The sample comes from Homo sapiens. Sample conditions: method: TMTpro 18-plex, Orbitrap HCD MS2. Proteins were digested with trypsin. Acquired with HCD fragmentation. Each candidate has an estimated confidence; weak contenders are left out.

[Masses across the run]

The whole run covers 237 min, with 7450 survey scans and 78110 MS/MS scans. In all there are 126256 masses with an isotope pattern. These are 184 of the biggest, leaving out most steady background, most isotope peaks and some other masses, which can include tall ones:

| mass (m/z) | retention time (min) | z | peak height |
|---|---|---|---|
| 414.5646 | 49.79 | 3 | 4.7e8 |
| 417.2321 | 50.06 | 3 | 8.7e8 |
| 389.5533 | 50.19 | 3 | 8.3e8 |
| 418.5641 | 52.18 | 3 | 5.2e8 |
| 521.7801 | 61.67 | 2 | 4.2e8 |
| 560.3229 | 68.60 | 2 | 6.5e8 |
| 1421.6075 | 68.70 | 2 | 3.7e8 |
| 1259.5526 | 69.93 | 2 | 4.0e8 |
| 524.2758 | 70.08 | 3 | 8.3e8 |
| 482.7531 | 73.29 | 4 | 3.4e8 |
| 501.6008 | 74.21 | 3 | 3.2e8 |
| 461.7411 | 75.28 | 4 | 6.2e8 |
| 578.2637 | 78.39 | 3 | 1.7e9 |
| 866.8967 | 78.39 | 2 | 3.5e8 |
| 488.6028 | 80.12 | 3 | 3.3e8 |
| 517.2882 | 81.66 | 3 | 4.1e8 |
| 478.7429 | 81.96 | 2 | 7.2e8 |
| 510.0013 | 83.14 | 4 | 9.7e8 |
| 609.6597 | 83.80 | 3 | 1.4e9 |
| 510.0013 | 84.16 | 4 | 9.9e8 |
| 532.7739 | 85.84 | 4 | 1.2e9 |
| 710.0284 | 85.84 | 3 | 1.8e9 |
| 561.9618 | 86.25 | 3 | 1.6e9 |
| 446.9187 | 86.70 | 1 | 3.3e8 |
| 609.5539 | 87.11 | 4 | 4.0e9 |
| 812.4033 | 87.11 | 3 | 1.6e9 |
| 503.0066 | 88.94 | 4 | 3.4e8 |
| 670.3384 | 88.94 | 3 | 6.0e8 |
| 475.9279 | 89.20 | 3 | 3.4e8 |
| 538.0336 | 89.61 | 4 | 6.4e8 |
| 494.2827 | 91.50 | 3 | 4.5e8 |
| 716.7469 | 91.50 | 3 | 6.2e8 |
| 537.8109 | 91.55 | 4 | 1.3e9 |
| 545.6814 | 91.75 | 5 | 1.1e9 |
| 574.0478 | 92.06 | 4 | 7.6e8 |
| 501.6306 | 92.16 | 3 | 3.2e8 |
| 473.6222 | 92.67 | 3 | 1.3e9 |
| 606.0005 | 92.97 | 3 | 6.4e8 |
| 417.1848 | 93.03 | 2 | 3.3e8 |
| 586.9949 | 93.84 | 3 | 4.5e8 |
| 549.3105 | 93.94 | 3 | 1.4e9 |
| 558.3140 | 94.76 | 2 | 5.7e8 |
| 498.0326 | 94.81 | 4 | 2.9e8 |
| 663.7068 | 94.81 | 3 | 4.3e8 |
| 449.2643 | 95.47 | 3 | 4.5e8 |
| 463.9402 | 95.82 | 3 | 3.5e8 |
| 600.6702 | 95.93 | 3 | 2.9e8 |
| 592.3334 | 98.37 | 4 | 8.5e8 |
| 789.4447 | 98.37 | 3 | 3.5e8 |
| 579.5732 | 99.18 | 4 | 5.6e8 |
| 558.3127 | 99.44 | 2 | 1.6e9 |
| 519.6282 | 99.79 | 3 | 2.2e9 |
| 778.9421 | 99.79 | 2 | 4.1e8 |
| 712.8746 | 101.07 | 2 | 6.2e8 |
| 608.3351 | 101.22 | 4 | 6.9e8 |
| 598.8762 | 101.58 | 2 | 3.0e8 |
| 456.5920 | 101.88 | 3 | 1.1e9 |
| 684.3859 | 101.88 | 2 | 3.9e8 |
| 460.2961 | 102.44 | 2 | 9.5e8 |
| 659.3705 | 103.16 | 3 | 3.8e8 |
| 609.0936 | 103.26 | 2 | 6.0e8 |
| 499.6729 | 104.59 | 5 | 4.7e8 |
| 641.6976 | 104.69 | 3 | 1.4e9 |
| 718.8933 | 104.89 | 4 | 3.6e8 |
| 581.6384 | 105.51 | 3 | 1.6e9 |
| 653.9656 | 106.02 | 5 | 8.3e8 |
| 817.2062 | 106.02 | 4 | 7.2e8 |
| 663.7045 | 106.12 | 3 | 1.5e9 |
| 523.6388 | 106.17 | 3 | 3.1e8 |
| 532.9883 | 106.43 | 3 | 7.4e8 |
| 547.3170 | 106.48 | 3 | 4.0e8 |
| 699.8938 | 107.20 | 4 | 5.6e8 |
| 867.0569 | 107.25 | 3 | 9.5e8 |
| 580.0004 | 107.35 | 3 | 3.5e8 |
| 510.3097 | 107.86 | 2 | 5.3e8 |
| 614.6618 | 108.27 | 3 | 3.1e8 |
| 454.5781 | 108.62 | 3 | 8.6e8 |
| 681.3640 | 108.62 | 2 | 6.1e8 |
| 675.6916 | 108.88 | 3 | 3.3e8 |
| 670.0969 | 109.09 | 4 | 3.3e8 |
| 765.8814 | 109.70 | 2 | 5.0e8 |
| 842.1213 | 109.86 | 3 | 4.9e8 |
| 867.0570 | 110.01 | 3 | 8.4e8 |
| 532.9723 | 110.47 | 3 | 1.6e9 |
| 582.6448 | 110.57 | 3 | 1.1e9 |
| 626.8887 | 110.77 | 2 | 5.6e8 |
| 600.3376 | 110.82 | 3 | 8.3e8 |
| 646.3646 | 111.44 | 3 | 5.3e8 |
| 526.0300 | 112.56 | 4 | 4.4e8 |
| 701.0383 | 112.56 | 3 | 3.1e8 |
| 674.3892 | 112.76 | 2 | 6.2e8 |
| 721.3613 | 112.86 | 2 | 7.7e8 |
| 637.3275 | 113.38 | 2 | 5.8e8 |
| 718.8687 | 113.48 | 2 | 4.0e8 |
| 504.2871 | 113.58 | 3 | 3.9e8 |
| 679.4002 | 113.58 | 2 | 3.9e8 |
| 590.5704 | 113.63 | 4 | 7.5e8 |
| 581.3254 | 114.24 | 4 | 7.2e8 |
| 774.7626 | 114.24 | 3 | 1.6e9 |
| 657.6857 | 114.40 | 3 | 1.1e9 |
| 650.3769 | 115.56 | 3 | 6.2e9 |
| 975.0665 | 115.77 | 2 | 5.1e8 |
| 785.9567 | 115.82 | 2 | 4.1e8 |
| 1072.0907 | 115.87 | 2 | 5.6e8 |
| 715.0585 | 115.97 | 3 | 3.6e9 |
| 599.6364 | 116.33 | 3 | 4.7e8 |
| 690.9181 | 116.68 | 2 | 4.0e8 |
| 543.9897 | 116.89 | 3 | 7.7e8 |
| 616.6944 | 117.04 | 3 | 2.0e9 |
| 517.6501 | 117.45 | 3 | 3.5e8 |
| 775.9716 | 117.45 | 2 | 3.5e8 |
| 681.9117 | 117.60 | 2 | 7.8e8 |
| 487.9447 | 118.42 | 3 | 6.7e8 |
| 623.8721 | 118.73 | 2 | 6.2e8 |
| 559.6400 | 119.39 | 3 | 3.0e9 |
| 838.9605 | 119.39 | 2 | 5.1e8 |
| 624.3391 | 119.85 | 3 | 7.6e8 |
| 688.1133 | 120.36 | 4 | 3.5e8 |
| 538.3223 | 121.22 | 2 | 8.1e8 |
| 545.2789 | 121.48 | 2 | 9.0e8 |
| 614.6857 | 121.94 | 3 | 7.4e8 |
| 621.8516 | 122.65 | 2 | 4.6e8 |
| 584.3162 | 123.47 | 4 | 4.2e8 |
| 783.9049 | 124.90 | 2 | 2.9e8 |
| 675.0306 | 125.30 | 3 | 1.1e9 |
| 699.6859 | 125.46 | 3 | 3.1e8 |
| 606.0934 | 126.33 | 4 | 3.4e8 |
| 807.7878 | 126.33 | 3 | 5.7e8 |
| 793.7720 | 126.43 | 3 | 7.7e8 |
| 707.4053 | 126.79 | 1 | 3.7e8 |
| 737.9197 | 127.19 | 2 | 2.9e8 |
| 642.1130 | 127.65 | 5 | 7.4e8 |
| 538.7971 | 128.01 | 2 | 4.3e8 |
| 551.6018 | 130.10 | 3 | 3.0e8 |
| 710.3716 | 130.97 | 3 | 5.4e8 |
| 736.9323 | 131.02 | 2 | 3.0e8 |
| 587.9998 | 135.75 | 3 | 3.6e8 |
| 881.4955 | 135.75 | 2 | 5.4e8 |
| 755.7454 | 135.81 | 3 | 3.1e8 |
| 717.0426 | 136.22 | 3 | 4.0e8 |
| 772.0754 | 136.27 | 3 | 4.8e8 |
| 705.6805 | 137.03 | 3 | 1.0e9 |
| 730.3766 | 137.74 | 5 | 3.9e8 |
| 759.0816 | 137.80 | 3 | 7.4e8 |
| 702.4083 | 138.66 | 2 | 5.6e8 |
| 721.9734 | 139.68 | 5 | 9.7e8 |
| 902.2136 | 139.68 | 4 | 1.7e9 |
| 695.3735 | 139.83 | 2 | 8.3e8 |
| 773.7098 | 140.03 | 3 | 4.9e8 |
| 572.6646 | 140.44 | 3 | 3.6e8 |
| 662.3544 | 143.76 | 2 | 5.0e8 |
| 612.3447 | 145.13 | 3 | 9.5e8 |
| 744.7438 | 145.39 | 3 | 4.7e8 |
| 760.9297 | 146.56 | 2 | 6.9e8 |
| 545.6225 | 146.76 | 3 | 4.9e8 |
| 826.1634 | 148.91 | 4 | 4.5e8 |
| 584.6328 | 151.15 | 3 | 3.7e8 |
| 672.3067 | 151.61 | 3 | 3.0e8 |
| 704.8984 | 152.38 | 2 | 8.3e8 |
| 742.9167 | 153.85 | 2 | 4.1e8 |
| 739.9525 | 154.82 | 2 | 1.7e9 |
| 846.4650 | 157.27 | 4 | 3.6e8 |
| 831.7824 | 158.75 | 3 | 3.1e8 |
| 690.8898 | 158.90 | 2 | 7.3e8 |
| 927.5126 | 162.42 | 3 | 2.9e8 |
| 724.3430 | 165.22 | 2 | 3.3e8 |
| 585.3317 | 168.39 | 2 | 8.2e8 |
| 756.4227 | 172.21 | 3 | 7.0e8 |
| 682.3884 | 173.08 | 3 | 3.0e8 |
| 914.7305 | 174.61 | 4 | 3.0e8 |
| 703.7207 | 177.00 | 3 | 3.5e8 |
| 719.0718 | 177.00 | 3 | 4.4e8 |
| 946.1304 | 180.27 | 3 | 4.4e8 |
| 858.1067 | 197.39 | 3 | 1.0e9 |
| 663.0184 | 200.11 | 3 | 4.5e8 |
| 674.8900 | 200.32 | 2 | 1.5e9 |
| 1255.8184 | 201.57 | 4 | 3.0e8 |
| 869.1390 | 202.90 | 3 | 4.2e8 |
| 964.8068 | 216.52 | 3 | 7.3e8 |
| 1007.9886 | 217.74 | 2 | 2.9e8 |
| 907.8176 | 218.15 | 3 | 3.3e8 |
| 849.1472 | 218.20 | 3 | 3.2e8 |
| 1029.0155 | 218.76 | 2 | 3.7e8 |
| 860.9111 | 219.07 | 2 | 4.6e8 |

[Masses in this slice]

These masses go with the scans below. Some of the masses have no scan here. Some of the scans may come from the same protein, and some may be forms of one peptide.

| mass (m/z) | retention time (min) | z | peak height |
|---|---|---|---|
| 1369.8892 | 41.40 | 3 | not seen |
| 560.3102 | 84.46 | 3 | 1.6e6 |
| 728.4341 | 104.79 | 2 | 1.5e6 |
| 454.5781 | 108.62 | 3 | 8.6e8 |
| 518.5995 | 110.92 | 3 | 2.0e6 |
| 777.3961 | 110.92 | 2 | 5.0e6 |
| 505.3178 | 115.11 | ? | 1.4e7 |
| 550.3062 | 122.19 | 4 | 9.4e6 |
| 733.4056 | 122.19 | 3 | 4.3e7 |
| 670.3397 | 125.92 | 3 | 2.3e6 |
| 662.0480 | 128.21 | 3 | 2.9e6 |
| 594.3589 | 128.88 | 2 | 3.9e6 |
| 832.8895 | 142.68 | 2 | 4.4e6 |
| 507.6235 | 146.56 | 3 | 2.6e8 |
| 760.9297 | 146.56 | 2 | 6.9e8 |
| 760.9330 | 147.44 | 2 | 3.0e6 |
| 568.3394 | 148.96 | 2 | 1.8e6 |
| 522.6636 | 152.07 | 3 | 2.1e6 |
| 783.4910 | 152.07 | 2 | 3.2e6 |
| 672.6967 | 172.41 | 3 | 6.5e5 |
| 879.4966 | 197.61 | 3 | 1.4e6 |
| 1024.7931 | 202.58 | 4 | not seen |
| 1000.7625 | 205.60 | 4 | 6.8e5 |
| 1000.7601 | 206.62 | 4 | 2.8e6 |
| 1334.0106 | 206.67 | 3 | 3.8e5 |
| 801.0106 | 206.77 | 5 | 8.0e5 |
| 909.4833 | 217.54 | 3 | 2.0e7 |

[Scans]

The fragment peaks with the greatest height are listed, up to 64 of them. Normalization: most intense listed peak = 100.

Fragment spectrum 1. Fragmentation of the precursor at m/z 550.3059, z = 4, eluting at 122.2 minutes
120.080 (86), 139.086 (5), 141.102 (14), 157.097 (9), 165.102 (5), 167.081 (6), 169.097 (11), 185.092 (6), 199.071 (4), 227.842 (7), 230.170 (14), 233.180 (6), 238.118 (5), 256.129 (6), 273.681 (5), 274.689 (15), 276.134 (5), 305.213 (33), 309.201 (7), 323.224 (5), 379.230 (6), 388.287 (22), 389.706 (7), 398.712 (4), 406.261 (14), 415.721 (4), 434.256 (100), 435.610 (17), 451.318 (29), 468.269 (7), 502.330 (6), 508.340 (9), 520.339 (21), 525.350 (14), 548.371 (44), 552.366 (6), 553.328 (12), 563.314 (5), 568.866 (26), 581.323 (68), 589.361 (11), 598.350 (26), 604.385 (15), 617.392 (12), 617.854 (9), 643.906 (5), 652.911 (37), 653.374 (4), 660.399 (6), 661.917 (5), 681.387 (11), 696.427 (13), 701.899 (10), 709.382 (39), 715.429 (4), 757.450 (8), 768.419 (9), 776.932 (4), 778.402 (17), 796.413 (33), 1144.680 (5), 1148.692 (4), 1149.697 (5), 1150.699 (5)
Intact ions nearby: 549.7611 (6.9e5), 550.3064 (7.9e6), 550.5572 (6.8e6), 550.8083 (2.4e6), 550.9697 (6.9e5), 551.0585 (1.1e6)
What each peak is: 451.318 (y1) | 548.371 (y2) | 274.689 (y2(2+)) | 617.854 (y5(2+)) | 653.374 (y6(2+)) | 701.899 (y7(2+)) | 468.269 (y7(3+)) | 434.256 (b1) | 581.323 (b2) | 709.382 (b3) | 796.413 (b4) | 617.392 (y3-98) | 309.201 (y3-98(2+)) | 525.350 (y4-98(2+)) | 568.866 (y5-98(2+)) | 604.385 (y6-98(2+)) | 652.911 (y7-98(2+)) | 696.427 (y8-98(2+)) | 563.314 (b2-18) | 778.402 (b4-18) | 776.932 (b9-98(2+)) | 406.261 (a1) | 553.328 (a2) | 681.387 (a3) | 768.419 (a4) | 141.102 (PA-28 internal) | 157.097 (SP-28 internal) | 167.081 (SP-18 internal) | 169.097 (PA internal) | 185.092 (SP internal) | 238.118 (SPA-18 internal) | 256.129 (SPA internal) | 276.134 (FQ internal) | 502.330 (SK(tmtpro)-18 internal) | 520.339 (SK(tmtpro) internal) | 120.080 (imm(F)) | 305.213 (whole tag)
Putative peptide: (tmtpro)-EFQSPASK(tmtpro)S(ph)PK(tmtpro)
Assignment confidence: 0.99

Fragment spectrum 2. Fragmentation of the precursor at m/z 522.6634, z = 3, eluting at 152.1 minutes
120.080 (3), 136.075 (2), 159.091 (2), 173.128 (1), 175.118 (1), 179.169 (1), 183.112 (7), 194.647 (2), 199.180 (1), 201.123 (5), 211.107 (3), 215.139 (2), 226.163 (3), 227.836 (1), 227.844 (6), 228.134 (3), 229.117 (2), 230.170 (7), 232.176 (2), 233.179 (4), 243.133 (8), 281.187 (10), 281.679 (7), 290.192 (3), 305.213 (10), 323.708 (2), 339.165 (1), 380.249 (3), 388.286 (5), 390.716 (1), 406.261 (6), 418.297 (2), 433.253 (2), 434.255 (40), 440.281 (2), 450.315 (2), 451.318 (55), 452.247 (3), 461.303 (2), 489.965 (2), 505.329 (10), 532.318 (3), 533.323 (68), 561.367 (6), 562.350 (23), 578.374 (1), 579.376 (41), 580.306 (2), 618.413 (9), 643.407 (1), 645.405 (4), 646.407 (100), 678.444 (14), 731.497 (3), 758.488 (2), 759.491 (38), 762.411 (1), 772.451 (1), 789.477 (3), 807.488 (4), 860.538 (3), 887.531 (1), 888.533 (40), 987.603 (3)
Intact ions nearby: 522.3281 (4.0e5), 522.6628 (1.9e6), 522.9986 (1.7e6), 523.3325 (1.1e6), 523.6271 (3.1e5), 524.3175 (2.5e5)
What each peak is: 451.318 (y1) | 226.163 (y1(2+)) | 579.376 (y2) | 290.192 (y2(2+)) | 678.444 (y3) | 807.488 (y4) | 434.255 (b1) | 533.323 (b2) | 646.407 (b3) | 759.491 (b4) | 888.533 (b5) | 987.603 (b6) | 561.367 (y2-18) | 562.350 (y2-17) | 281.679 (y2-17(2+)) | 789.477 (y4-18) | 406.261 (a1) | 505.329 (a2) | 618.413 (a3) | 731.497 (a4) | 860.538 (a5) | 201.123 (EV-28 internal) | 211.107 (EV-18 internal) | 215.139 (LE-28 internal) | 228.134 (VQ internal) | 229.117 (EV internal) | 243.133 (LE internal) | 305.213 (whole tag)
Putative peptide: (tmtpro)-EVLLEVQK(tmtpro)
Assignment confidence: 0.99

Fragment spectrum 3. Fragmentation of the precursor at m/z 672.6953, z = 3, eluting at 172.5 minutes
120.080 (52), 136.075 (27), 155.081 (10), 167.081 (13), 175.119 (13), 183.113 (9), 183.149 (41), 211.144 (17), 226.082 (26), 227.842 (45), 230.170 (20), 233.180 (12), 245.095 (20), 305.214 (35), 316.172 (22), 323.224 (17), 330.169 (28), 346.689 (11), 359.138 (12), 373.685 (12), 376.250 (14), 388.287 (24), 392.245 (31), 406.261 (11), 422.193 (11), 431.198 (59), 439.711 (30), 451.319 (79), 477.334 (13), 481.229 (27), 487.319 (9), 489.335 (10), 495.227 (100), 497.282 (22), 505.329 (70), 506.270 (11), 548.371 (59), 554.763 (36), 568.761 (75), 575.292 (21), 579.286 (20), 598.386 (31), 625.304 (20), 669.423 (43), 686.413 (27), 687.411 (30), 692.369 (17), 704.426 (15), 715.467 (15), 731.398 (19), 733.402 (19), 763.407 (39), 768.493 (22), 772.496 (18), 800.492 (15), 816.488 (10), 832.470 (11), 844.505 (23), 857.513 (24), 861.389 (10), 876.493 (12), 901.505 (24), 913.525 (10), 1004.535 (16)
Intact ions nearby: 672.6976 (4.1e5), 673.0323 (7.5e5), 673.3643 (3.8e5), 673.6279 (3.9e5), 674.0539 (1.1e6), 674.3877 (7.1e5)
What each peak is: 451.319 (y1) | 548.371 (y2) | 392.245 (b1) | 505.329 (b2) | 715.467 (b4) | 844.505 (b5) | 1004.535 (b6) | 704.426 (y4-98) | 487.319 (b2-18) | 477.334 (a2) | 305.214 (whole tag)
Putative peptide: (tmtpro)-SIPLEC(cam)PLSS(ph)PK(tmtpro)
Assignment confidence: 0.80
Next best: (tmtpro)-SIPLEC(cam)PLS(ph)SPK(tmtpro), 0.20

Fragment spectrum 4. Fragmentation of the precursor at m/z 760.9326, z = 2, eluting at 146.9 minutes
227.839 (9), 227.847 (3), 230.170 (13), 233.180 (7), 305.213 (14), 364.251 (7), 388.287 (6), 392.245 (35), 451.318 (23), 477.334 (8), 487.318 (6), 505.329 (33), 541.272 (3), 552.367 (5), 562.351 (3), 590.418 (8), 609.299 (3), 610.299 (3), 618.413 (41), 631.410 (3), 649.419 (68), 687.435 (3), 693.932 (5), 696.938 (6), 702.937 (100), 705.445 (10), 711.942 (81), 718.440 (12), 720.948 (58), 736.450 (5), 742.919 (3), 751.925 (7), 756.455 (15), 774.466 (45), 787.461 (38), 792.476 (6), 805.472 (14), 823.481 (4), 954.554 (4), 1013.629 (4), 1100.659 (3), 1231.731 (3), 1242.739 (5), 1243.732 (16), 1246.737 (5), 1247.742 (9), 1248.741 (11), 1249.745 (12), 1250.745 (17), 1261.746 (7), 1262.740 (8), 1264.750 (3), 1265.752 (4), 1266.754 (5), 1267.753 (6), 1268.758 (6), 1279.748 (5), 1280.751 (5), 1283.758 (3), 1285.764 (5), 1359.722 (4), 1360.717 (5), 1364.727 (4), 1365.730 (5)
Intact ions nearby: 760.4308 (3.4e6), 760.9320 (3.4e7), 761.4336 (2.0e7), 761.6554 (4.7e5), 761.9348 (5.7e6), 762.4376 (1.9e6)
What each peak is: 451.318 (y1) | 552.367 (y2) | 649.419 (y3) | 392.245 (b1) | 505.329 (b2) | 618.413 (b3) | 705.445 (b4) | 631.410 (y3-18) | 718.440 (y4-98) | 805.472 (y5-98) | 487.318 (b2-18) | 687.435 (b4-18) | 774.466 (b5-98) | 364.251 (a1) | 477.334 (a2) | 590.418 (a3) | 711.942 (parent-98(2+)) | 751.925 (parent-18(2+)) | 305.213 (whole tag)
Putative peptide: (tmtpro)-SLLSS(ph)PTK(tmtpro)
Assignment confidence: 0.95
Next best: (tmtpro)-SLLS(ph)SPTK(tmtpro), 0.05

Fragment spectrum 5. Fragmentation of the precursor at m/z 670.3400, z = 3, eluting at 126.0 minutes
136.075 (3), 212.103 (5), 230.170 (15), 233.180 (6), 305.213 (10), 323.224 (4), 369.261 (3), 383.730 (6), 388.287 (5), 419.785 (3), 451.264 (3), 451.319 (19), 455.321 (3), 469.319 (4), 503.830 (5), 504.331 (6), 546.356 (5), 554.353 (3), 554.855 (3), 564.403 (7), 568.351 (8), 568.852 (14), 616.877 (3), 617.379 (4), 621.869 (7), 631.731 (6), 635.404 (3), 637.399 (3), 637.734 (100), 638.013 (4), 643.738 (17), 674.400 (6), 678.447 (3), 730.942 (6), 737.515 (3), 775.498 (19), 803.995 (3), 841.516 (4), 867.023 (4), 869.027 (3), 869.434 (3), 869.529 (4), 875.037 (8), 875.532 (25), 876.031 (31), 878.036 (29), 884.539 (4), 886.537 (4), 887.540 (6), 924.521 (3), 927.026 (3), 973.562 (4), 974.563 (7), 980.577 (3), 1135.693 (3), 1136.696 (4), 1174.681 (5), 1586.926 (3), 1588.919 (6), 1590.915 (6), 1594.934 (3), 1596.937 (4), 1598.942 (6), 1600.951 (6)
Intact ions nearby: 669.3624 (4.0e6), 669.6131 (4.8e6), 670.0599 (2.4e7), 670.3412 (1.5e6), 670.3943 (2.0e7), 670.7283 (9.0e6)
What each peak is: 451.319 (y1) | 869.434 (y4) | 546.356 (b2) | 383.730 (b4-98(2+)) | 136.075 (imm(Y)) | 305.213 (whole tag)
Putative peptide: (tmtpro)-LQHT(ph)YLC(cam)EEK(tmtpro)
Assignment confidence: 0.75
Next best: (tmtpro)-LQHTY(ph)LC(cam)EEK(tmtpro), 0.15

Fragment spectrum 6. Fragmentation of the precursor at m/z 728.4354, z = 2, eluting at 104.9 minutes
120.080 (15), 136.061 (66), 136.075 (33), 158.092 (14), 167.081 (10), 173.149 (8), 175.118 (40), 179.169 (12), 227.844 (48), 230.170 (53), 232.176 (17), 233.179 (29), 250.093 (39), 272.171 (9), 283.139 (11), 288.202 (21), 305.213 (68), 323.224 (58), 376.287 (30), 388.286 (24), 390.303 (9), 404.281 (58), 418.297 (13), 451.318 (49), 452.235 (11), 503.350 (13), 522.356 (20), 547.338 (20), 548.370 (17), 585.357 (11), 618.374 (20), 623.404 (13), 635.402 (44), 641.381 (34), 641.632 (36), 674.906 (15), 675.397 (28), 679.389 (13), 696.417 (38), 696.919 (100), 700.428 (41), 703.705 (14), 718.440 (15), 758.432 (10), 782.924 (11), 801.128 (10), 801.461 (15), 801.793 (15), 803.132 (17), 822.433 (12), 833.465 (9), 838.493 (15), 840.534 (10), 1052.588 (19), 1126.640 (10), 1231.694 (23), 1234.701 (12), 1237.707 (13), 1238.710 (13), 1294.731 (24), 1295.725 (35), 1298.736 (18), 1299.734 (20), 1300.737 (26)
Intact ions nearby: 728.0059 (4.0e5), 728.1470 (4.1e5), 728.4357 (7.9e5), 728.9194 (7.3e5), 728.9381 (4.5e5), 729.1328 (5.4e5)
What each peak is: 451.318 (y1) | 522.356 (y2) | 623.404 (y3) | 838.493 (y5) | 1052.588 (y7) | 404.281 (b1) | 503.350 (b2) | 618.374 (b3) | 833.465 (b5) | 376.287 (a1) | 305.213 (whole tag)
Putative peptide: (tmtpro)-VVDNTTAK(tmtpro)
Assignment confidence: 0.99

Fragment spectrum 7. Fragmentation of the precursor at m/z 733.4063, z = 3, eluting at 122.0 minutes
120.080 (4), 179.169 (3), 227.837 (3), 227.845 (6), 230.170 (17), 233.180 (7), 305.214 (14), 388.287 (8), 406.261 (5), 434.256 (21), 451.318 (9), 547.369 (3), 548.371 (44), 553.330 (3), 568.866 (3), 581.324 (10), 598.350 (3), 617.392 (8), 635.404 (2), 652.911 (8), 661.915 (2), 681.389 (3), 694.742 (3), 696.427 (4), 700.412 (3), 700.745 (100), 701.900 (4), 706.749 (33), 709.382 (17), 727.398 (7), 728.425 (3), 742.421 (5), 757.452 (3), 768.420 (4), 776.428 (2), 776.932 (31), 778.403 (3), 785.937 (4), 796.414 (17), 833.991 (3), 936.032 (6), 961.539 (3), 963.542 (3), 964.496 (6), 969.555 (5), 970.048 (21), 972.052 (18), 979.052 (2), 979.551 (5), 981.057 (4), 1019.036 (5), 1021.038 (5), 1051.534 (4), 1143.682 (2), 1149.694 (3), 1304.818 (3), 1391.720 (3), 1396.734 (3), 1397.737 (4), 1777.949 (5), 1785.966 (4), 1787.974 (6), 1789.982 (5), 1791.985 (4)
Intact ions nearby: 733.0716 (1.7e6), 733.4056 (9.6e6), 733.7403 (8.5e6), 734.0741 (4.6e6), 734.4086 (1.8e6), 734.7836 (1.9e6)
The same neutral mass as scan 1, in a different charge state and at about the same time. Shared peaks include scan 1's b1, b2, b3, b4, y1, y2 and y7(2+).
What each peak is: 451.318 (y1) | 548.371 (y2) | 701.900 (y7(2+)) | 434.256 (b1) | 581.324 (b2) | 709.382 (b3) | 796.414 (b4) | 964.496 (b6) | 1051.534 (b7) | 742.421 (b8(2+)) | 617.392 (y3-98) | 568.866 (y5-98(2+)) | 1304.818 (y7-98) | 652.911 (y7-98(2+)) | 696.427 (y8-98(2+)) | 833.991 (y10-98(2+)) | 778.403 (b4-18) | 776.932 (b9-98(2+)) | 406.261 (a1) | 553.330 (a2) | 681.389 (a3) | 768.420 (a4) | 700.745 (parent-98(3+)) | 727.398 (parent-18(3+)) | 120.080 (imm(F)) | 305.214 (whole tag)
Putative peptide: (tmtpro)-EFQSPASK(tmtpro)S(ph)PK(tmtpro)
Assignment confidence: 0.98

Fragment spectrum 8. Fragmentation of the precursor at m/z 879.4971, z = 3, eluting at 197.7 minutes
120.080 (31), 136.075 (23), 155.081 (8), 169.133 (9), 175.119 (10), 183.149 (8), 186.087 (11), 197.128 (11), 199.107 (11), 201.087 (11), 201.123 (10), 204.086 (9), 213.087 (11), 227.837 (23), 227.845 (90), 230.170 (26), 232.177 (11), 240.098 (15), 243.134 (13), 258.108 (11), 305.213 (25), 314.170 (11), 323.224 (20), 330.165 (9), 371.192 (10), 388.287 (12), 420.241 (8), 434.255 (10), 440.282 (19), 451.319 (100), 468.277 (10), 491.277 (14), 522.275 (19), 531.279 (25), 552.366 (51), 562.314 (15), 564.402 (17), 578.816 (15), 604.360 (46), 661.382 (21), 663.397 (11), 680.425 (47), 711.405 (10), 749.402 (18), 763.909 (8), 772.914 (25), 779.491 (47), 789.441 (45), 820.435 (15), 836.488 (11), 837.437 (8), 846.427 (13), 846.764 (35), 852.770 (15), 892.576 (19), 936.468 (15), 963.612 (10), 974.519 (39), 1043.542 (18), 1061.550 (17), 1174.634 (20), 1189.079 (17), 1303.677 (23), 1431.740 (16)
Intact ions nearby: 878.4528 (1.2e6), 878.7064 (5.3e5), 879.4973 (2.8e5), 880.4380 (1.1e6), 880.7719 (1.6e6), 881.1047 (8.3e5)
What each peak is: 451.319 (y1) | 552.366 (y2) | 680.425 (y3) | 779.491 (y4) | 892.576 (y5) | 963.612 (y6) | 434.255 (b1) | 491.277 (b2) | 604.360 (b3) | 661.382 (b4) | 789.441 (b5) | 974.519 (b7) | 1061.550 (b8) | 1174.634 (b9) | 1303.677 (b10) | 1431.740 (b11) | 663.397 (y3-17) | 1043.542 (b8-18) | 186.087 (GQ internal) | 201.087 (EA internal) | 201.123 (SL internal) | 240.098 (EQ-18 internal) | 243.134 (LE internal) | 258.108 (EQ internal) | 314.170 (LEA internal) | 330.165 (SLE internal) | 371.192 (LEQ internal) | 305.213 (whole tag)
Putative peptide: (tmtpro)-EGLGQGQSLEQLEALVQTK(tmtpro)
Assignment confidence: 0.99

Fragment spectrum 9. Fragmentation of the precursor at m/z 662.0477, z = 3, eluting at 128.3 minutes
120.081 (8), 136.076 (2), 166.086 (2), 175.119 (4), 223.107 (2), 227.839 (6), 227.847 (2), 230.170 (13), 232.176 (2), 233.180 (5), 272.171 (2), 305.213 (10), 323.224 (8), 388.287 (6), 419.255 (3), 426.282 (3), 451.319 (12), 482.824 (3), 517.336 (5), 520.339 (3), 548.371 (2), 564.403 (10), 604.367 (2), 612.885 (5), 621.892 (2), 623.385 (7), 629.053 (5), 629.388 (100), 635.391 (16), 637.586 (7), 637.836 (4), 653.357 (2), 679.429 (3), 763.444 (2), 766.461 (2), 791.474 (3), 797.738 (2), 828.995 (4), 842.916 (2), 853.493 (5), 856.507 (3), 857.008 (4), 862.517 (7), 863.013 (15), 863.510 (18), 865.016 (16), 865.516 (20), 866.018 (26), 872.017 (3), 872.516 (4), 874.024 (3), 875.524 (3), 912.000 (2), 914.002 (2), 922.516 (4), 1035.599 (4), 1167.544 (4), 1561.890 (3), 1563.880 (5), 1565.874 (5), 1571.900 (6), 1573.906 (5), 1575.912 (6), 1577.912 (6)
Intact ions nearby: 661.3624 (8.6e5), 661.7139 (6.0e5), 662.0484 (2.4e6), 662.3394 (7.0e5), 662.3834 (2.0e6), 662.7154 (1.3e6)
What each peak is: 451.319 (y1) | 564.403 (y2) | 679.429 (y3) | 766.461 (y4) | 853.493 (y5) | 1565.874 (y8) | 419.255 (b1) | 426.282 (b2(2+)) | 482.824 (b3(2+)) | 653.357 (b6(2+)) | 922.516 (y6-98) | 1035.599 (y7-98) | 517.336 (b4-98(2+)) | 604.367 (b6-98(2+)) | 629.388 (parent-98(3+)) | 305.213 (whole tag)
Putative peptide: (tmtpro)-NK(tmtpro)LS(ph)SSDLK(tmtpro)
Assignment confidence: 0.99

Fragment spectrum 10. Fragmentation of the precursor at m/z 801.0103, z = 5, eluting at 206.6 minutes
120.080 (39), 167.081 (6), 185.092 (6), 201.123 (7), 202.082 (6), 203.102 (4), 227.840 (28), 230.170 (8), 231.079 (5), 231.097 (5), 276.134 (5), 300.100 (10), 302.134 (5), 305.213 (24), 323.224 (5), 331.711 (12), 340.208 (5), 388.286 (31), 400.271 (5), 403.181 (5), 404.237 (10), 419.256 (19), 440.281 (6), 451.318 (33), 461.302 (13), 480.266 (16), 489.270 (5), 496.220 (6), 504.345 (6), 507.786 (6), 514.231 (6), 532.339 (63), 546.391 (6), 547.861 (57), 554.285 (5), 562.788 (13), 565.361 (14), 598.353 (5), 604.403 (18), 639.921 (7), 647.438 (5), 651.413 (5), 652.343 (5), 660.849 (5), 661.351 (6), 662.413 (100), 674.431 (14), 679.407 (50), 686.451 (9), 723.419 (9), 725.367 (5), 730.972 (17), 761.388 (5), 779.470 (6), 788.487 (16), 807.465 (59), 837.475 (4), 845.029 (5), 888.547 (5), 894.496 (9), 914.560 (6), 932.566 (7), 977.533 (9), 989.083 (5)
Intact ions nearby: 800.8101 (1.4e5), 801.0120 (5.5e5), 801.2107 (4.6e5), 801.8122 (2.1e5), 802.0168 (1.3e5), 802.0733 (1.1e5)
What each peak is: 451.318 (y1) | 565.361 (y2) | 662.413 (y3) | 331.711 (y3(2+)) | 547.861 (y4(2+)) | 604.403 (y5(2+)) | 639.921 (y6(2+)) | 723.419 (y7(2+)) | 837.475 (y9(2+)) | 419.256 (b1) | 532.339 (b2) | 679.407 (b3) | 807.465 (b4) | 894.496 (b5) | 674.431 (y7-98(2+)) | 730.972 (y8-98(2+)) | 788.487 (y9-98(2+)) | 845.029 (y10-98(2+)) | 888.547 (y11-98(2+)) | 989.083 (y13-98(2+)) | 977.533 (b6-98) | 504.345 (a2) | 651.413 (a3) | 779.470 (a4) | 185.092 (TT-18 internal) | 201.123 (SL internal) | 202.082 (SN internal) | 203.102 (TT internal) | 231.097 (TE internal) | 276.134 (FQ internal) | 302.134 (TEA internal) | 403.181 (TEAT internal) | 546.391 (IK(tmtpro) internal) | 120.080 (imm(F)) | 305.213 (whole tag)
Putative peptide: (tmtpro)-NIFQST(ph)M(ox)LTEATTSNSSLDIS(ph)AIK(tmtpro)PNK(tmtpro) with an M+1 precursor
Assignment confidence: 0.85
Next best: (tmtpro)-NIFQS(ph)TM(ox)LTEATTSNSSLDIS(ph)AIK(tmtpro)PNK(tmtpro) with an M+1 precursor, 0.10

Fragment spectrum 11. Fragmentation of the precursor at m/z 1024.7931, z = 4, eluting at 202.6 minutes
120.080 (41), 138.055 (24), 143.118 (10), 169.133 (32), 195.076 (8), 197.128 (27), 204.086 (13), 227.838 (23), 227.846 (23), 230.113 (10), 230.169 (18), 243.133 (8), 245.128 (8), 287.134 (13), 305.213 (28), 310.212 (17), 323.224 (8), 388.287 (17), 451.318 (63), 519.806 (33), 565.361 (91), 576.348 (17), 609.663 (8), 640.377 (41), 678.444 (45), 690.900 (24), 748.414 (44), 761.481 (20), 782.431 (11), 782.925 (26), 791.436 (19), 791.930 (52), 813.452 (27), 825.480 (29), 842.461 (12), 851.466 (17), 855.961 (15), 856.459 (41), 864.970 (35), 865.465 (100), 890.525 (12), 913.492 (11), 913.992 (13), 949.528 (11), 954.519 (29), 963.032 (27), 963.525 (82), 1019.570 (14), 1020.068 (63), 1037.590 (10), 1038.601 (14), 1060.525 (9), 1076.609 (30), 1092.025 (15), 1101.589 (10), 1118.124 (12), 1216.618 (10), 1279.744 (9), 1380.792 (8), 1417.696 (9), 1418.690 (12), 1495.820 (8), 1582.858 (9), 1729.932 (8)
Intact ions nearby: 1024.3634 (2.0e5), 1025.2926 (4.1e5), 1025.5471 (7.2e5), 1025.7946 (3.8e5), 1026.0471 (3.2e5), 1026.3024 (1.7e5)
What each peak is: 451.318 (y1) | 565.361 (y2) | 678.444 (y3) | 825.480 (y4) | 954.519 (y5) | 1101.589 (y6) | 1216.618 (y7) | 1417.696 (y9) | 1038.601 (b4) | 519.806 (b4(2+)) | 576.348 (b5(2+)) | 1279.744 (b6) | 640.377 (b6(2+)) | 1380.792 (b7) | 690.900 (b7(2+)) | 791.436 (b9(2+)) | 864.970 (b10(2+)) | 913.492 (b11(2+)) | 963.032 (b12(2+)) | 1019.570 (b13(2+)) | 761.481 (y4-64) | 890.525 (y5-64) | 1037.590 (y6-64) | 782.431 (b9-18(2+)) | 782.925 (b9-17(2+)) | 855.961 (b10-18(2+)) | 856.459 (b10-17(2+)) | 1118.124 (b15-17(2+)) | 169.133 (PV-28 internal) | 197.128 (PV internal) | 230.113 (QT internal) | 243.133 (LE internal) | 245.128 (FP internal) | 287.134 (TQG internal) | 310.212 (PVL internal) | 120.080 (imm(F)) | 305.213 (whole tag) | 913.992 (b11(2+) iso1) | 1418.690 (y9 iso1)
Putative peptide: (tmtpro)-GK(tmtpro)EDLQTNSFPVLLTQGLESNDFEM(ox)LNK(tmtpro)
Assignment confidence: 0.90

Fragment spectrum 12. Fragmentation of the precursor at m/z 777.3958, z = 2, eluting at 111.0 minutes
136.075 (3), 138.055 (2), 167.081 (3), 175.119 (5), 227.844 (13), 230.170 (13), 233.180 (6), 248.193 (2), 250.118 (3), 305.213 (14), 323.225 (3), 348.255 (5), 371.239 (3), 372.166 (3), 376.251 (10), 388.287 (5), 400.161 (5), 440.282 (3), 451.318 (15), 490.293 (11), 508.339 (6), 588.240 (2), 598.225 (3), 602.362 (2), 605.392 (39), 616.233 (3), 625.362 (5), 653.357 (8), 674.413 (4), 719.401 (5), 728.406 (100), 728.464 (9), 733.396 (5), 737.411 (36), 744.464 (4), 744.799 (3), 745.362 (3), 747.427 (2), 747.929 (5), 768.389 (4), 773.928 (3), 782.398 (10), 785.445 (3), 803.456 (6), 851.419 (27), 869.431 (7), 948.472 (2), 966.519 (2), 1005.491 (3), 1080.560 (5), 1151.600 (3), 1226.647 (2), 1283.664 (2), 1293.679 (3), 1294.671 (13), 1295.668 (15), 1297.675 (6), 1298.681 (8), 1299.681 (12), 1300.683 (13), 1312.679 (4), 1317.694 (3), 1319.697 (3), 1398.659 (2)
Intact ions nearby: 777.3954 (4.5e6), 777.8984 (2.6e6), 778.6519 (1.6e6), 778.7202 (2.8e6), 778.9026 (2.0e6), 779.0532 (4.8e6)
What each peak is: 451.318 (y1) | 508.339 (y2) | 605.392 (y3) | 376.251 (b1) | 490.293 (b2) | 653.357 (b3) | 782.398 (b4) | 674.413 (y4-98) | 803.456 (y5-98) | 966.519 (y6-98) | 1080.560 (y7-98) | 851.419 (b5-98) | 948.472 (b6-98) | 1005.491 (b7-98) | 348.255 (a1) | 625.362 (a3) | 728.406 (parent-98(2+)) | 768.389 (parent-18(2+)) | 136.075 (imm(Y)) | 305.213 (whole tag)
Putative peptide: (tmtpro)-ANYES(ph)PGK(tmtpro)
Assignment confidence: 0.99

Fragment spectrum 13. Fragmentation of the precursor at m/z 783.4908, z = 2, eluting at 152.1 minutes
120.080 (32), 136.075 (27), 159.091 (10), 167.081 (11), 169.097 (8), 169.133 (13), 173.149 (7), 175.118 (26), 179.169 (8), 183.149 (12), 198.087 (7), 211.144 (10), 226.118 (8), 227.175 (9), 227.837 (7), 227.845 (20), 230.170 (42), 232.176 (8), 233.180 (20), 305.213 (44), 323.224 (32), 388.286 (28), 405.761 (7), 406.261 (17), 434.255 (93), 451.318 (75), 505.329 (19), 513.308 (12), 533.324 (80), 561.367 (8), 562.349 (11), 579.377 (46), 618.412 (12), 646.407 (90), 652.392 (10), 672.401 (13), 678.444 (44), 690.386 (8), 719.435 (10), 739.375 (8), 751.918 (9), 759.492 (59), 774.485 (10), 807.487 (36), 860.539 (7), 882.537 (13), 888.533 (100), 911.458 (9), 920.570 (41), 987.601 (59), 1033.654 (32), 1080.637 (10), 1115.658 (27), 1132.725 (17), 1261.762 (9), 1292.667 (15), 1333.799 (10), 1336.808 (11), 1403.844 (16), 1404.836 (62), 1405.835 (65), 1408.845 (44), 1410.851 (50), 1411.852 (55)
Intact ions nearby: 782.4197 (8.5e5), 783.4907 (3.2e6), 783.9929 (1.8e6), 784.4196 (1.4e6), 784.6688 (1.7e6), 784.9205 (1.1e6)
The same neutral mass as scan 2, in a different charge state and at about the same time. Recurring here: that scan's b3, b4, b5, b6, y1, y2, y3 and y4.
What each peak is: 451.318 (y1) | 579.377 (y2) | 678.444 (y3) | 807.487 (y4) | 920.570 (y5) | 1033.654 (y6) | 1132.725 (y7) | 434.255 (b1) | 533.324 (b2) | 646.407 (b3) | 759.492 (b4) | 888.533 (b5) | 987.601 (b6) | 1115.658 (b7) | 561.367 (y2-18) | 562.349 (y2-17) | 406.261 (a1) | 505.329 (a2) | 618.412 (a3) | 860.539 (a5) | 774.485 (parent-18(2+)) | 227.175 (LL internal) | 305.213 (whole tag)
Putative peptide: (tmtpro)-EVLLEVQK(tmtpro)
Assignment confidence: 0.99

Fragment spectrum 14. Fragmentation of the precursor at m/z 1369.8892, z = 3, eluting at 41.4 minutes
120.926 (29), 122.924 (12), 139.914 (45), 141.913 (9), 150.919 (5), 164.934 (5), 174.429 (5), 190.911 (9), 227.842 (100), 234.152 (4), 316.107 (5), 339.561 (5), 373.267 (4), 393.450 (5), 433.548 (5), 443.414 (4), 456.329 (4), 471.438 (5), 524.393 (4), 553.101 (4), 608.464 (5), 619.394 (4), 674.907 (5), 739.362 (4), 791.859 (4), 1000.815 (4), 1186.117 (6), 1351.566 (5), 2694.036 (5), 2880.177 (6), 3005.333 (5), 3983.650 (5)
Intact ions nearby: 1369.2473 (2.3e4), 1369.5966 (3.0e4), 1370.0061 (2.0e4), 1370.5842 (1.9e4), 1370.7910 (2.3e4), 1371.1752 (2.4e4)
What each peak is: none
Putative peptide: unassigned

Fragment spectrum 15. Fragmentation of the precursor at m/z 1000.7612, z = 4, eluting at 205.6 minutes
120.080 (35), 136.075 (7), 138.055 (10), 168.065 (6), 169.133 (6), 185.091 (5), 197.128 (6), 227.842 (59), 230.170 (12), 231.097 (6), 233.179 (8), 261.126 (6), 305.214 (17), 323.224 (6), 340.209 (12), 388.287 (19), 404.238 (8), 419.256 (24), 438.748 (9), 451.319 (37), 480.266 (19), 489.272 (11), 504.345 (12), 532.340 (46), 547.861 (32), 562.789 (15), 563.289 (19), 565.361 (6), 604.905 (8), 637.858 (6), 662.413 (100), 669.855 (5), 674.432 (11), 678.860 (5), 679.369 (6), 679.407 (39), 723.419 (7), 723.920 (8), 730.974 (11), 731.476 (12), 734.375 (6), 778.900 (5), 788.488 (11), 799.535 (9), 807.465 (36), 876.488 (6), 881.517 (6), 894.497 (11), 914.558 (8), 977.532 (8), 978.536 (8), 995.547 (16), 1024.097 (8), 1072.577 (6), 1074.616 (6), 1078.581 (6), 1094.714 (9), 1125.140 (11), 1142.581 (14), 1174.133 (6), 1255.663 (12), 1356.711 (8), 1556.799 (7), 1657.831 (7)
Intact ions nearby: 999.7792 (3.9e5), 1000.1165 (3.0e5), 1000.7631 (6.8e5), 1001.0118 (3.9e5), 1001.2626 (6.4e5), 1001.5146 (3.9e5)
What each peak is: 451.319 (y1) | 565.361 (y2) | 662.413 (y3) | 1094.714 (y4) | 547.861 (y4(2+)) | 723.419 (y7(2+)) | 419.256 (b1) | 532.340 (b2) | 679.407 (b3) | 807.465 (b4) | 894.497 (b5) | 995.547 (b6) | 1142.581 (b7) | 1255.663 (b8) | 1356.711 (b9) | 1556.799 (b11) | 1657.831 (b12) | 674.432 (y7-98(2+)) | 730.974 (y8-98(2+)) | 788.488 (y9-98(2+)) | 1072.577 (y14-98(2+)) | 876.488 (b5-18) | 977.532 (b6-18) | 1078.581 (b7-64) | 504.345 (a2) | 231.097 (TE internal) | 261.126 (M(ox)L internal) | 120.080 (imm(F)) | 305.214 (whole tag) | 723.920 (y7(2+) iso1) | 731.476 (y8-98(2+) iso1) | 978.536 (b6-18 iso1)
Putative peptide: (tmtpro)-NIFQSTM(ox)LTEATTSNS(ph)SLDIS(ph)AIK(tmtpro)PNK(tmtpro)
Assignment confidence: 0.50
Next best: (tmtpro)-NIFQSTM(ox)LTEATTS(ph)NSSLDIS(ph)AIK(tmtpro)PNK(tmtpro), 0.40

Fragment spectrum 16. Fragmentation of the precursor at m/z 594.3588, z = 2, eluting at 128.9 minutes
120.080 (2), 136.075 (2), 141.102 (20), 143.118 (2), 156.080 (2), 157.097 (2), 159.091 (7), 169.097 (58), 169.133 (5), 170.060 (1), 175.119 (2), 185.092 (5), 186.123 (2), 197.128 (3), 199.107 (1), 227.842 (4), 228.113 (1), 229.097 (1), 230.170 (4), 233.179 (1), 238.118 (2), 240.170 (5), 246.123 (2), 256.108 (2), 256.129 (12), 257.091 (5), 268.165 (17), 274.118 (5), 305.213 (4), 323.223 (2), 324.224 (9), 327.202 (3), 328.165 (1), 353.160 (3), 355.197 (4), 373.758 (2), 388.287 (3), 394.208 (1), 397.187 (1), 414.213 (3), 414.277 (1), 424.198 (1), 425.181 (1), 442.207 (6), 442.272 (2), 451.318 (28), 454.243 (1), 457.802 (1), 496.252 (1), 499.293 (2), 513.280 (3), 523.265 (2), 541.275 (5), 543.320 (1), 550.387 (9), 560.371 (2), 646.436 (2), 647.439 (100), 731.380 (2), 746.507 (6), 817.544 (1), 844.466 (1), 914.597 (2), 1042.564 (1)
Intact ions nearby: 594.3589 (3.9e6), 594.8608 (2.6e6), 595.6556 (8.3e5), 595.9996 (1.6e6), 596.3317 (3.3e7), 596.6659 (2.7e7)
What each peak is: none
Putative peptide: none found

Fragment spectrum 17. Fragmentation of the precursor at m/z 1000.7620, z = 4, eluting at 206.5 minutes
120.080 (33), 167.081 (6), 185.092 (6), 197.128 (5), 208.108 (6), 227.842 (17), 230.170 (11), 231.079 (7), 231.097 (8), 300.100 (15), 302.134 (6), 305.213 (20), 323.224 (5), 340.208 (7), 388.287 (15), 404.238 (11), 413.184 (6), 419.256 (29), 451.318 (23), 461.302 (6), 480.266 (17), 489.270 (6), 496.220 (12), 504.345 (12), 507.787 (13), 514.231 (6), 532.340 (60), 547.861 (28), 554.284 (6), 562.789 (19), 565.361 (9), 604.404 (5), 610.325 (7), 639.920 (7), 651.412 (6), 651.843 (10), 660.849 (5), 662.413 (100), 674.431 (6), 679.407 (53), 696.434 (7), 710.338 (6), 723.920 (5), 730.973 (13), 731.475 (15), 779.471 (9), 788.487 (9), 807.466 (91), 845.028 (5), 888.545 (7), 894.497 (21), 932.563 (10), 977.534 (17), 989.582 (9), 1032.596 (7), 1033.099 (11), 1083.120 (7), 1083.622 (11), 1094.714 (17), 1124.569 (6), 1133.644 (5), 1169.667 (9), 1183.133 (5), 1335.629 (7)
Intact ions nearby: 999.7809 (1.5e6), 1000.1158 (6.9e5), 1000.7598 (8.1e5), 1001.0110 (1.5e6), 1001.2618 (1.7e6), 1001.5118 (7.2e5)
What each peak is: 451.318 (y1) | 565.361 (y2) | 662.413 (y3) | 1094.714 (y4) | 547.861 (y4(2+)) | 604.404 (y5(2+)) | 639.920 (y6(2+)) | 419.256 (b1) | 532.340 (b2) | 679.407 (b3) | 807.466 (b4) | 894.497 (b5) | 1335.629 (b8) | 674.431 (y7-98(2+)) | 730.973 (y8-98(2+)) | 788.487 (y9-98(2+)) | 845.028 (y10-98(2+)) | 888.545 (y11-98(2+)) | 1032.596 (y14-98(2+)) | 1083.120 (y15-98(2+)) | 1133.644 (y16-98(2+)) | 977.534 (b6-98) | 1124.569 (b7-98) | 504.345 (a2) | 651.412 (a3) | 779.471 (a4) | 231.097 (TE internal) | 302.134 (TEA internal) | 120.080 (imm(F)) | 305.213 (whole tag) | 731.475 (y8-98(2+) iso1) | 1033.099 (y14-98(2+) iso1) | 1083.622 (y15-98(2+) iso1)
Putative peptide: (tmtpro)-NIFQST(ph)M(ox)LTEATTSNSSLDIS(ph)AIK(tmtpro)PNK(tmtpro)
Assignment confidence: 0.95

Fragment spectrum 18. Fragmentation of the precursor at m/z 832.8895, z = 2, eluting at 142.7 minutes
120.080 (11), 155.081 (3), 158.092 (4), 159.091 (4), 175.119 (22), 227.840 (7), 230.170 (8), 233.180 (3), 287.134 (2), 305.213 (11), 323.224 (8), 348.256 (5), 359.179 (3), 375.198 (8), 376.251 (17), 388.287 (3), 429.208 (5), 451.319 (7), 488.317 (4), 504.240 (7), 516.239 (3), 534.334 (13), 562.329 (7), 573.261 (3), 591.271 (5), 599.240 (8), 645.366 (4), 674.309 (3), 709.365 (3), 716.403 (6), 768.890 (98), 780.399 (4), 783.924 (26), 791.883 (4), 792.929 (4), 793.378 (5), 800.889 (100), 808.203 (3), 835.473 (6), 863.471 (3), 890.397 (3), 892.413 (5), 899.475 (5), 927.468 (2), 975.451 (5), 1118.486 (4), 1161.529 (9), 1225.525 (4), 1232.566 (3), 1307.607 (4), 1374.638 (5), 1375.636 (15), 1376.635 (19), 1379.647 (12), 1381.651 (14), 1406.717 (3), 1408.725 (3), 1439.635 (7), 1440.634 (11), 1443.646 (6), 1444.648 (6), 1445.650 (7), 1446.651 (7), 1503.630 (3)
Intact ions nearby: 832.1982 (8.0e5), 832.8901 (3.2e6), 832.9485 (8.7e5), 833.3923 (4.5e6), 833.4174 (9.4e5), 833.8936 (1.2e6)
What each peak is: 175.119 (y1) | 375.198 (y3) | 504.240 (y4) | 591.271 (y5) | 376.251 (b1) | 562.329 (b2) | 709.365 (b3) | 780.399 (b4) | 927.468 (b5) | 1161.529 (b7) | 158.092 (y1-17) | 287.134 (y2-17) | 573.261 (y5-18) | 674.309 (y6-64) | 892.413 (y8-64) | 1225.525 (y10-64) | 645.366 (b3-64) | 716.403 (b4-64) | 863.471 (b5-64) | 348.256 (a1) | 534.334 (a2) | 899.475 (a5) | 800.889 (parent-64(2+)) | 120.080 (imm(F)) | 159.091 (imm(W)) | 305.213 (whole tag)
Putative peptide: (tmtpro)-AWM(ox)AFM(ox)SEAER
Assignment confidence: 0.99

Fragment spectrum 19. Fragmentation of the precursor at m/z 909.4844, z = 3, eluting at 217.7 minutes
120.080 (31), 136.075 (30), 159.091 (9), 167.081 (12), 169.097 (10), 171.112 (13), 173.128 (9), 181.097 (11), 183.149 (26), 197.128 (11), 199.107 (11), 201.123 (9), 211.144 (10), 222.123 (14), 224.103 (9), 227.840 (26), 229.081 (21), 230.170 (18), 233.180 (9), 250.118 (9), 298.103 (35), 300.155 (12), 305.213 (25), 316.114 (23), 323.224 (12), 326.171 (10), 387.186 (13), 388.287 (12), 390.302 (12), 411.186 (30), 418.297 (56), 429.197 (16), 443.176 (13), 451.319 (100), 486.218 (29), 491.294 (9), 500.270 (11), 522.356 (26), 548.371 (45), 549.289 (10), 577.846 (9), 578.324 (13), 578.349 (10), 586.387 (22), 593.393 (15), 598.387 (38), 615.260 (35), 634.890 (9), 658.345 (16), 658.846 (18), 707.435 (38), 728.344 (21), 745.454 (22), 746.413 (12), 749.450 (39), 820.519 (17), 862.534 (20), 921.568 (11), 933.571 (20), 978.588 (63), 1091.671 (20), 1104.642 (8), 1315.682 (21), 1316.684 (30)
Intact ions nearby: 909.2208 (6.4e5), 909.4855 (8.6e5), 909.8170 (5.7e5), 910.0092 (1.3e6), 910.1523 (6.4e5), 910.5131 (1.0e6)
What each peak is: 451.319 (y1) | 598.387 (y2) | 745.454 (y3) | 1315.682 (y8) | 658.345 (y8(2+)) | 418.297 (b1) | 586.387 (b3) | 749.450 (b4) | 862.534 (b5) | 933.571 (b6) | 390.302 (a1) | 443.176 (PTED internal) | 120.080 (imm(F)) | 136.075 (imm(Y)) | 305.213 (whole tag) | 658.846 (y8(2+) iso1) | 1316.684 (y8 iso1)
Putative peptide: (tmtpro)-LPAYLATS(ph)PIPTEDQFFK(tmtpro)
Assignment confidence: 0.85
Next best: (tmtpro)-LPAYLAT(ph)SPIPTEDQFFK(tmtpro), 0.10

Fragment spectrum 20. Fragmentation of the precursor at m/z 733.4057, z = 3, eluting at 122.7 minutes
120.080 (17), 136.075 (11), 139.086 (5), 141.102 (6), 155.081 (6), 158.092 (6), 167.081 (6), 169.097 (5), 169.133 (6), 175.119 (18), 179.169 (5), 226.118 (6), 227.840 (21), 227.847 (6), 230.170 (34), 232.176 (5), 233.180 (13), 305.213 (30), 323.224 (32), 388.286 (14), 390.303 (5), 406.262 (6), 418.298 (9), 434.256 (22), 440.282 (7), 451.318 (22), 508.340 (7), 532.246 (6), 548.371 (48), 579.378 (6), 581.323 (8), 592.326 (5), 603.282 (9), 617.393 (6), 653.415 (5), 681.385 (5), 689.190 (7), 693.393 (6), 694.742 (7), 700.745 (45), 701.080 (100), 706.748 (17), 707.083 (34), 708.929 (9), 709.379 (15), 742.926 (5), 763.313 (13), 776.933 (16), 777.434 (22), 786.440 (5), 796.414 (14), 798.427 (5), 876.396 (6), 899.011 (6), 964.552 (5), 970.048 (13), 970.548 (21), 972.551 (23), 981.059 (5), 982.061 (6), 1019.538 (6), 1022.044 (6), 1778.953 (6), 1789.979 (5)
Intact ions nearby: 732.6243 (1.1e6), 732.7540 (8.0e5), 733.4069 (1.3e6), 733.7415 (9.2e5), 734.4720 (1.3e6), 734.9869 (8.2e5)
The same neutral mass as scan 1, in a different charge state. Recurring here: that scan's b1, b2, b3, b4, y1 and y2.
What each peak is: 451.318 (y1) | 548.371 (y2) | 434.256 (b1) | 581.323 (b2) | 709.379 (b3) | 796.414 (b4) | 617.393 (y3-98) | 776.933 (b9-98(2+)) | 406.262 (a1) | 681.385 (a3) | 700.745 (parent-98(3+)) | 120.080 (imm(F)) | 305.213 (whole tag) | 701.080 (parent-98(3+) iso1) | 777.434 (b9-98(2+) iso1)
Putative peptide: (tmtpro)-EFQSPASK(tmtpro)S(ph)PK(tmtpro)
Assignment confidence: 0.95

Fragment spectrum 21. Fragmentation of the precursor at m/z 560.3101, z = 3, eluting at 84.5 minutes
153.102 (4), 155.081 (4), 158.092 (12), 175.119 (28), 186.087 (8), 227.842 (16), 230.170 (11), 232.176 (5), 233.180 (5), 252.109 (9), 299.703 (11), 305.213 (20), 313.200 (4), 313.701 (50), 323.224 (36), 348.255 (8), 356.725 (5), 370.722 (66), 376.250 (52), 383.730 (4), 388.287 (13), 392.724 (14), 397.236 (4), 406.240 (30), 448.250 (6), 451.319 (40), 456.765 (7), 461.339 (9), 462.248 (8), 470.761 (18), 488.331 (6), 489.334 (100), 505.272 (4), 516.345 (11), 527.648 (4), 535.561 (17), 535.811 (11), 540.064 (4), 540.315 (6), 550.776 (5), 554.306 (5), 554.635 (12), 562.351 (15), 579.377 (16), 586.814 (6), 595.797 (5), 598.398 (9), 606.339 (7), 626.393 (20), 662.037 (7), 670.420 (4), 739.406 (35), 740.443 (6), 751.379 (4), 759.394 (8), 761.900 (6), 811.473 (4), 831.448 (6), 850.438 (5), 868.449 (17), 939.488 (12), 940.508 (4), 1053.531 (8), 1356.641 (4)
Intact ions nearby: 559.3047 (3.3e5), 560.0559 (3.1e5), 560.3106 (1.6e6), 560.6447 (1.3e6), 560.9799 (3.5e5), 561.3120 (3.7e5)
What each peak is: 451.319 (y1) | 579.377 (y2) | 739.406 (y3) | 868.449 (y4) | 939.488 (y5) | 1053.531 (y6) | 595.797 (y7(2+)) | 376.250 (b1) | 489.334 (b2) | 626.393 (b3) | 313.701 (b3(2+)) | 370.722 (b4(2+)) | 811.473 (b5) | 406.240 (b5(2+)) | 940.508 (b6) | 470.761 (b6(2+)) | 550.776 (b7(2+)) | 562.351 (y2-17) | 850.438 (y4-18) | 397.236 (b5-18(2+)) | 462.248 (b6-17(2+)) | 348.255 (a1) | 461.339 (a2) | 598.398 (a3) | 554.306 (parent-18(3+)) | 554.635 (parent-17(3+)) | 158.092 (NA-28 internal) | 186.087 (NA internal) | 252.109 (HN internal) | 305.213 (whole tag)
Putative peptide: (tmtpro)-ALHNAEC(cam)QK(tmtpro)
Assignment confidence: 0.99

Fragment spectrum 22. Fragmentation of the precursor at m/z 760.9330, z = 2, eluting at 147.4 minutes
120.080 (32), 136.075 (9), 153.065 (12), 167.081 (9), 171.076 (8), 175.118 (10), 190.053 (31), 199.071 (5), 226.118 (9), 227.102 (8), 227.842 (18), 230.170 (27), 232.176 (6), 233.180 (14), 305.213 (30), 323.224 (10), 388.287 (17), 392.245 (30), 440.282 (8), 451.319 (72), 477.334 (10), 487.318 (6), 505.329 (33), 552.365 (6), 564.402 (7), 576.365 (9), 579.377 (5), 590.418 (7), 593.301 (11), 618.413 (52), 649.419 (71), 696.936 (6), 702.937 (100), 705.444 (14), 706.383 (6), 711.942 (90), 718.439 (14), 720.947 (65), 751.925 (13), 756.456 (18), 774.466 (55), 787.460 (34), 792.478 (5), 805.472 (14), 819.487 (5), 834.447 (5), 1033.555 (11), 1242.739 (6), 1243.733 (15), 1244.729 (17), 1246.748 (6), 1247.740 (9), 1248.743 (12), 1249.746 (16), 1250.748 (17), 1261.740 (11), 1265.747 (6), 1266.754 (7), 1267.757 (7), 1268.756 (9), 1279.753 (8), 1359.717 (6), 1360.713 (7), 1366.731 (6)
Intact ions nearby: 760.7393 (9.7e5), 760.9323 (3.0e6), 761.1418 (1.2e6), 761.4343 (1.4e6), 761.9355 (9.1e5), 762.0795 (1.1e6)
Same precursor as scan 4. Recurring here: scan 4's b1, b2, b3, b4, y1, y2 and y3.
What each peak is: 451.319 (y1) | 552.365 (y2) | 649.419 (y3) | 392.245 (b1) | 505.329 (b2) | 618.413 (b3) | 705.444 (b4) | 718.439 (y4-98) | 805.472 (y5-98) | 487.318 (b2-18) | 774.466 (b5-98) | 477.334 (a2) | 590.418 (a3) | 711.942 (parent-98(2+)) | 751.925 (parent-18(2+)) | 305.213 (whole tag)
Putative peptide: (tmtpro)-SLLSS(ph)PTK(tmtpro)
Assignment confidence: 0.99

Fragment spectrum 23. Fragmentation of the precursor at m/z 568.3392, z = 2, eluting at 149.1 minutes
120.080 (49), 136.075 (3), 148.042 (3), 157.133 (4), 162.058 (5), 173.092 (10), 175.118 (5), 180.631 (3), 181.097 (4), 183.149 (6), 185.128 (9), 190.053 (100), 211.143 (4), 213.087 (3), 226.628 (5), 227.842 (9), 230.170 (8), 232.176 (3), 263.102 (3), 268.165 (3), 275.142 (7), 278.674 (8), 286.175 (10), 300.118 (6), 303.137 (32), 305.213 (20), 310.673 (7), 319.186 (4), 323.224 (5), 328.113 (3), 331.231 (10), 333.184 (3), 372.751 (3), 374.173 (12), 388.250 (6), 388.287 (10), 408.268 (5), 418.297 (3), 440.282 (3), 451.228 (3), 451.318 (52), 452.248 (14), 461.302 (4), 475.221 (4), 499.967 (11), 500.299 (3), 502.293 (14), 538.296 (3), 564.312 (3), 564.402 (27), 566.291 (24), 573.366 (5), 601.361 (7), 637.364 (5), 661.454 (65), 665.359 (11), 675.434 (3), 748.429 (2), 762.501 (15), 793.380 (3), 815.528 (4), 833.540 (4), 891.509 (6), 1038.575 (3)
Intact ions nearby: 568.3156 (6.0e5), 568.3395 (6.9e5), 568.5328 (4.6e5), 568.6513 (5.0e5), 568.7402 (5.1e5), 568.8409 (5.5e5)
What each peak is: 451.318 (y1) | 564.402 (y2) | 661.454 (y3) | 762.501 (y4) | 833.540 (y5) | 190.053 (b1) | 303.137 (b2) | 374.173 (b3) | 475.221 (b4) | 372.751 (y4-18(2+)) | 815.528 (y5-18) | 408.268 (y5-18(2+)) | 162.058 (a1) | 275.142 (a2) | 157.133 (IA-28 internal) | 173.092 (AT internal) | 183.149 (PL-28 internal) | 185.128 (IA internal) | 211.143 (PL internal) | 268.165 (IAT-18 internal) | 286.175 (IAT internal) | 305.213 (whole tag)
Putative peptide: (ac)-M(ox)IATPLK(tmtpro)
Assignment confidence: 0.99

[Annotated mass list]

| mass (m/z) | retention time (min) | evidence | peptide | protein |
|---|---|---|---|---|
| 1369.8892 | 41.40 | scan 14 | unknown | - |
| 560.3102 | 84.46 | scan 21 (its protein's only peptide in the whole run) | (tmtpro)-ALHNAEC(cam)QK(tmtpro) | PTN (rests on one peptide) |
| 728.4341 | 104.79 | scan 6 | (tmtpro)-VVDNTTAK(tmtpro) | RAB1B (or a close relative) |
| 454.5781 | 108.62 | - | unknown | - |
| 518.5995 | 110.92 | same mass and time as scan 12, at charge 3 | (tmtpro)-ANYES(ph)PGK(tmtpro) | MIS18BP1 |
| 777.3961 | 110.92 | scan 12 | (tmtpro)-ANYES(ph)PGK(tmtpro) | MIS18BP1 |
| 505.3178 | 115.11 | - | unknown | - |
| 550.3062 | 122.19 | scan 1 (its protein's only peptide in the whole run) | (tmtpro)-EFQSPASK(tmtpro)S(ph)PK(tmtpro) | TUT1 (rests on one peptide) |
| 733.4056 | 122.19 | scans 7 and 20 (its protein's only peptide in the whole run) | (tmtpro)-EFQSPASK(tmtpro)S(ph)PK(tmtpro) | TUT1 (rests on one peptide) |
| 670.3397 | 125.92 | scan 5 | (tmtpro)-LQHT(ph)YLC(cam)EEK(tmtpro) (site uncertain) | MIS18BP1 |
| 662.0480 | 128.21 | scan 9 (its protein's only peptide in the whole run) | (tmtpro)-NK(tmtpro)LS(ph)SSDLK(tmtpro) | TBC1D31 (rests on one peptide) |
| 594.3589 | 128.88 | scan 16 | unknown | - |
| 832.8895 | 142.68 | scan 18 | (tmtpro)-AWM(ox)AFM(ox)SEAER | PACSIN2 |
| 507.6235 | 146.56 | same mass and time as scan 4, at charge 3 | (tmtpro)-SLLSS(ph)PTK(tmtpro) (site uncertain) | AKAP1 |
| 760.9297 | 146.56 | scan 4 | (tmtpro)-SLLSS(ph)PTK(tmtpro) (site uncertain) | AKAP1 |
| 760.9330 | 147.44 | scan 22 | (tmtpro)-SLLSS(ph)PTK(tmtpro) | AKAP1 |
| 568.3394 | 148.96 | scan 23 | (ac)-M(ox)IATPLK(tmtpro) | MIS18BP1 |
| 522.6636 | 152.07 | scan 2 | (tmtpro)-EVLLEVQK(tmtpro) | PACSIN2 |
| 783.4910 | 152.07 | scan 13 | (tmtpro)-EVLLEVQK(tmtpro) | PACSIN2 |
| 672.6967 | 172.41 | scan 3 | (tmtpro)-SIPLEC(cam)PLSS(ph)PK(tmtpro) (site uncertain) | AKAP1 |
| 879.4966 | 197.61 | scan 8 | (tmtpro)-EGLGQGQSLEQLEALVQTK(tmtpro) | HOMER3 |
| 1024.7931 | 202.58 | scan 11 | (tmtpro)-GK(tmtpro)EDLQTNSFPVLLTQGLESNDFEM(ox)LNK(tmtpro) | WDR43 |
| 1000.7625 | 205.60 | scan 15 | (tmtpro)-NIFQSTM(ox)LTEATTSNS(ph)SLDIS(ph)AIK(tmtpro)PNK(tmtpro) (site uncertain) | MIS18BP1 |
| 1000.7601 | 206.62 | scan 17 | (tmtpro)-NIFQST(ph)M(ox)LTEATTSNSSLDIS(ph)AIK(tmtpro)PNK(tmtpro) | MIS18BP1 |
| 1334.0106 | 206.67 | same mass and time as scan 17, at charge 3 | (tmtpro)-NIFQST(ph)M(ox)LTEATTSNSSLDIS(ph)AIK(tmtpro)PNK(tmtpro) | MIS18BP1 |
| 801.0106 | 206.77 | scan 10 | (tmtpro)-NIFQST(ph)M(ox)LTEATTSNSSLDIS(ph)AIK(tmtpro)PNK(tmtpro) with an M+1 precursor (site uncertain) | MIS18BP1 |
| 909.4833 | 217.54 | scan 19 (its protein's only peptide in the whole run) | (tmtpro)-LPAYLATS(ph)PIPTEDQFFK(tmtpro) (site uncertain) | LPIN2 (rests on one peptide) |

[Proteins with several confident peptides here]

- Scans 2, 13 and 18: 2 peptides of Protein kinase C and casein kinase substrate in neurons protein 2 (PACSIN2, Q9UNF0). These scans cover residues 82-92 and 246-253 of its 486 residues.
- Scans 3, 4 and 22: 2 peptides of A-kinase anchor protein 1, mitochondrial (AKAP1, Q92667). These scans cover residues 142-153 and 441-448 of its 903 residues.
- Scans 5, 10, 12, 15, 17 and 23: 4 peptides of Mis18-binding protein 1 (MIS18BP1, Q6P0N0). These scans cover residues 1-7, 73-99, 106-113 and 158-167 of its 1132 residues.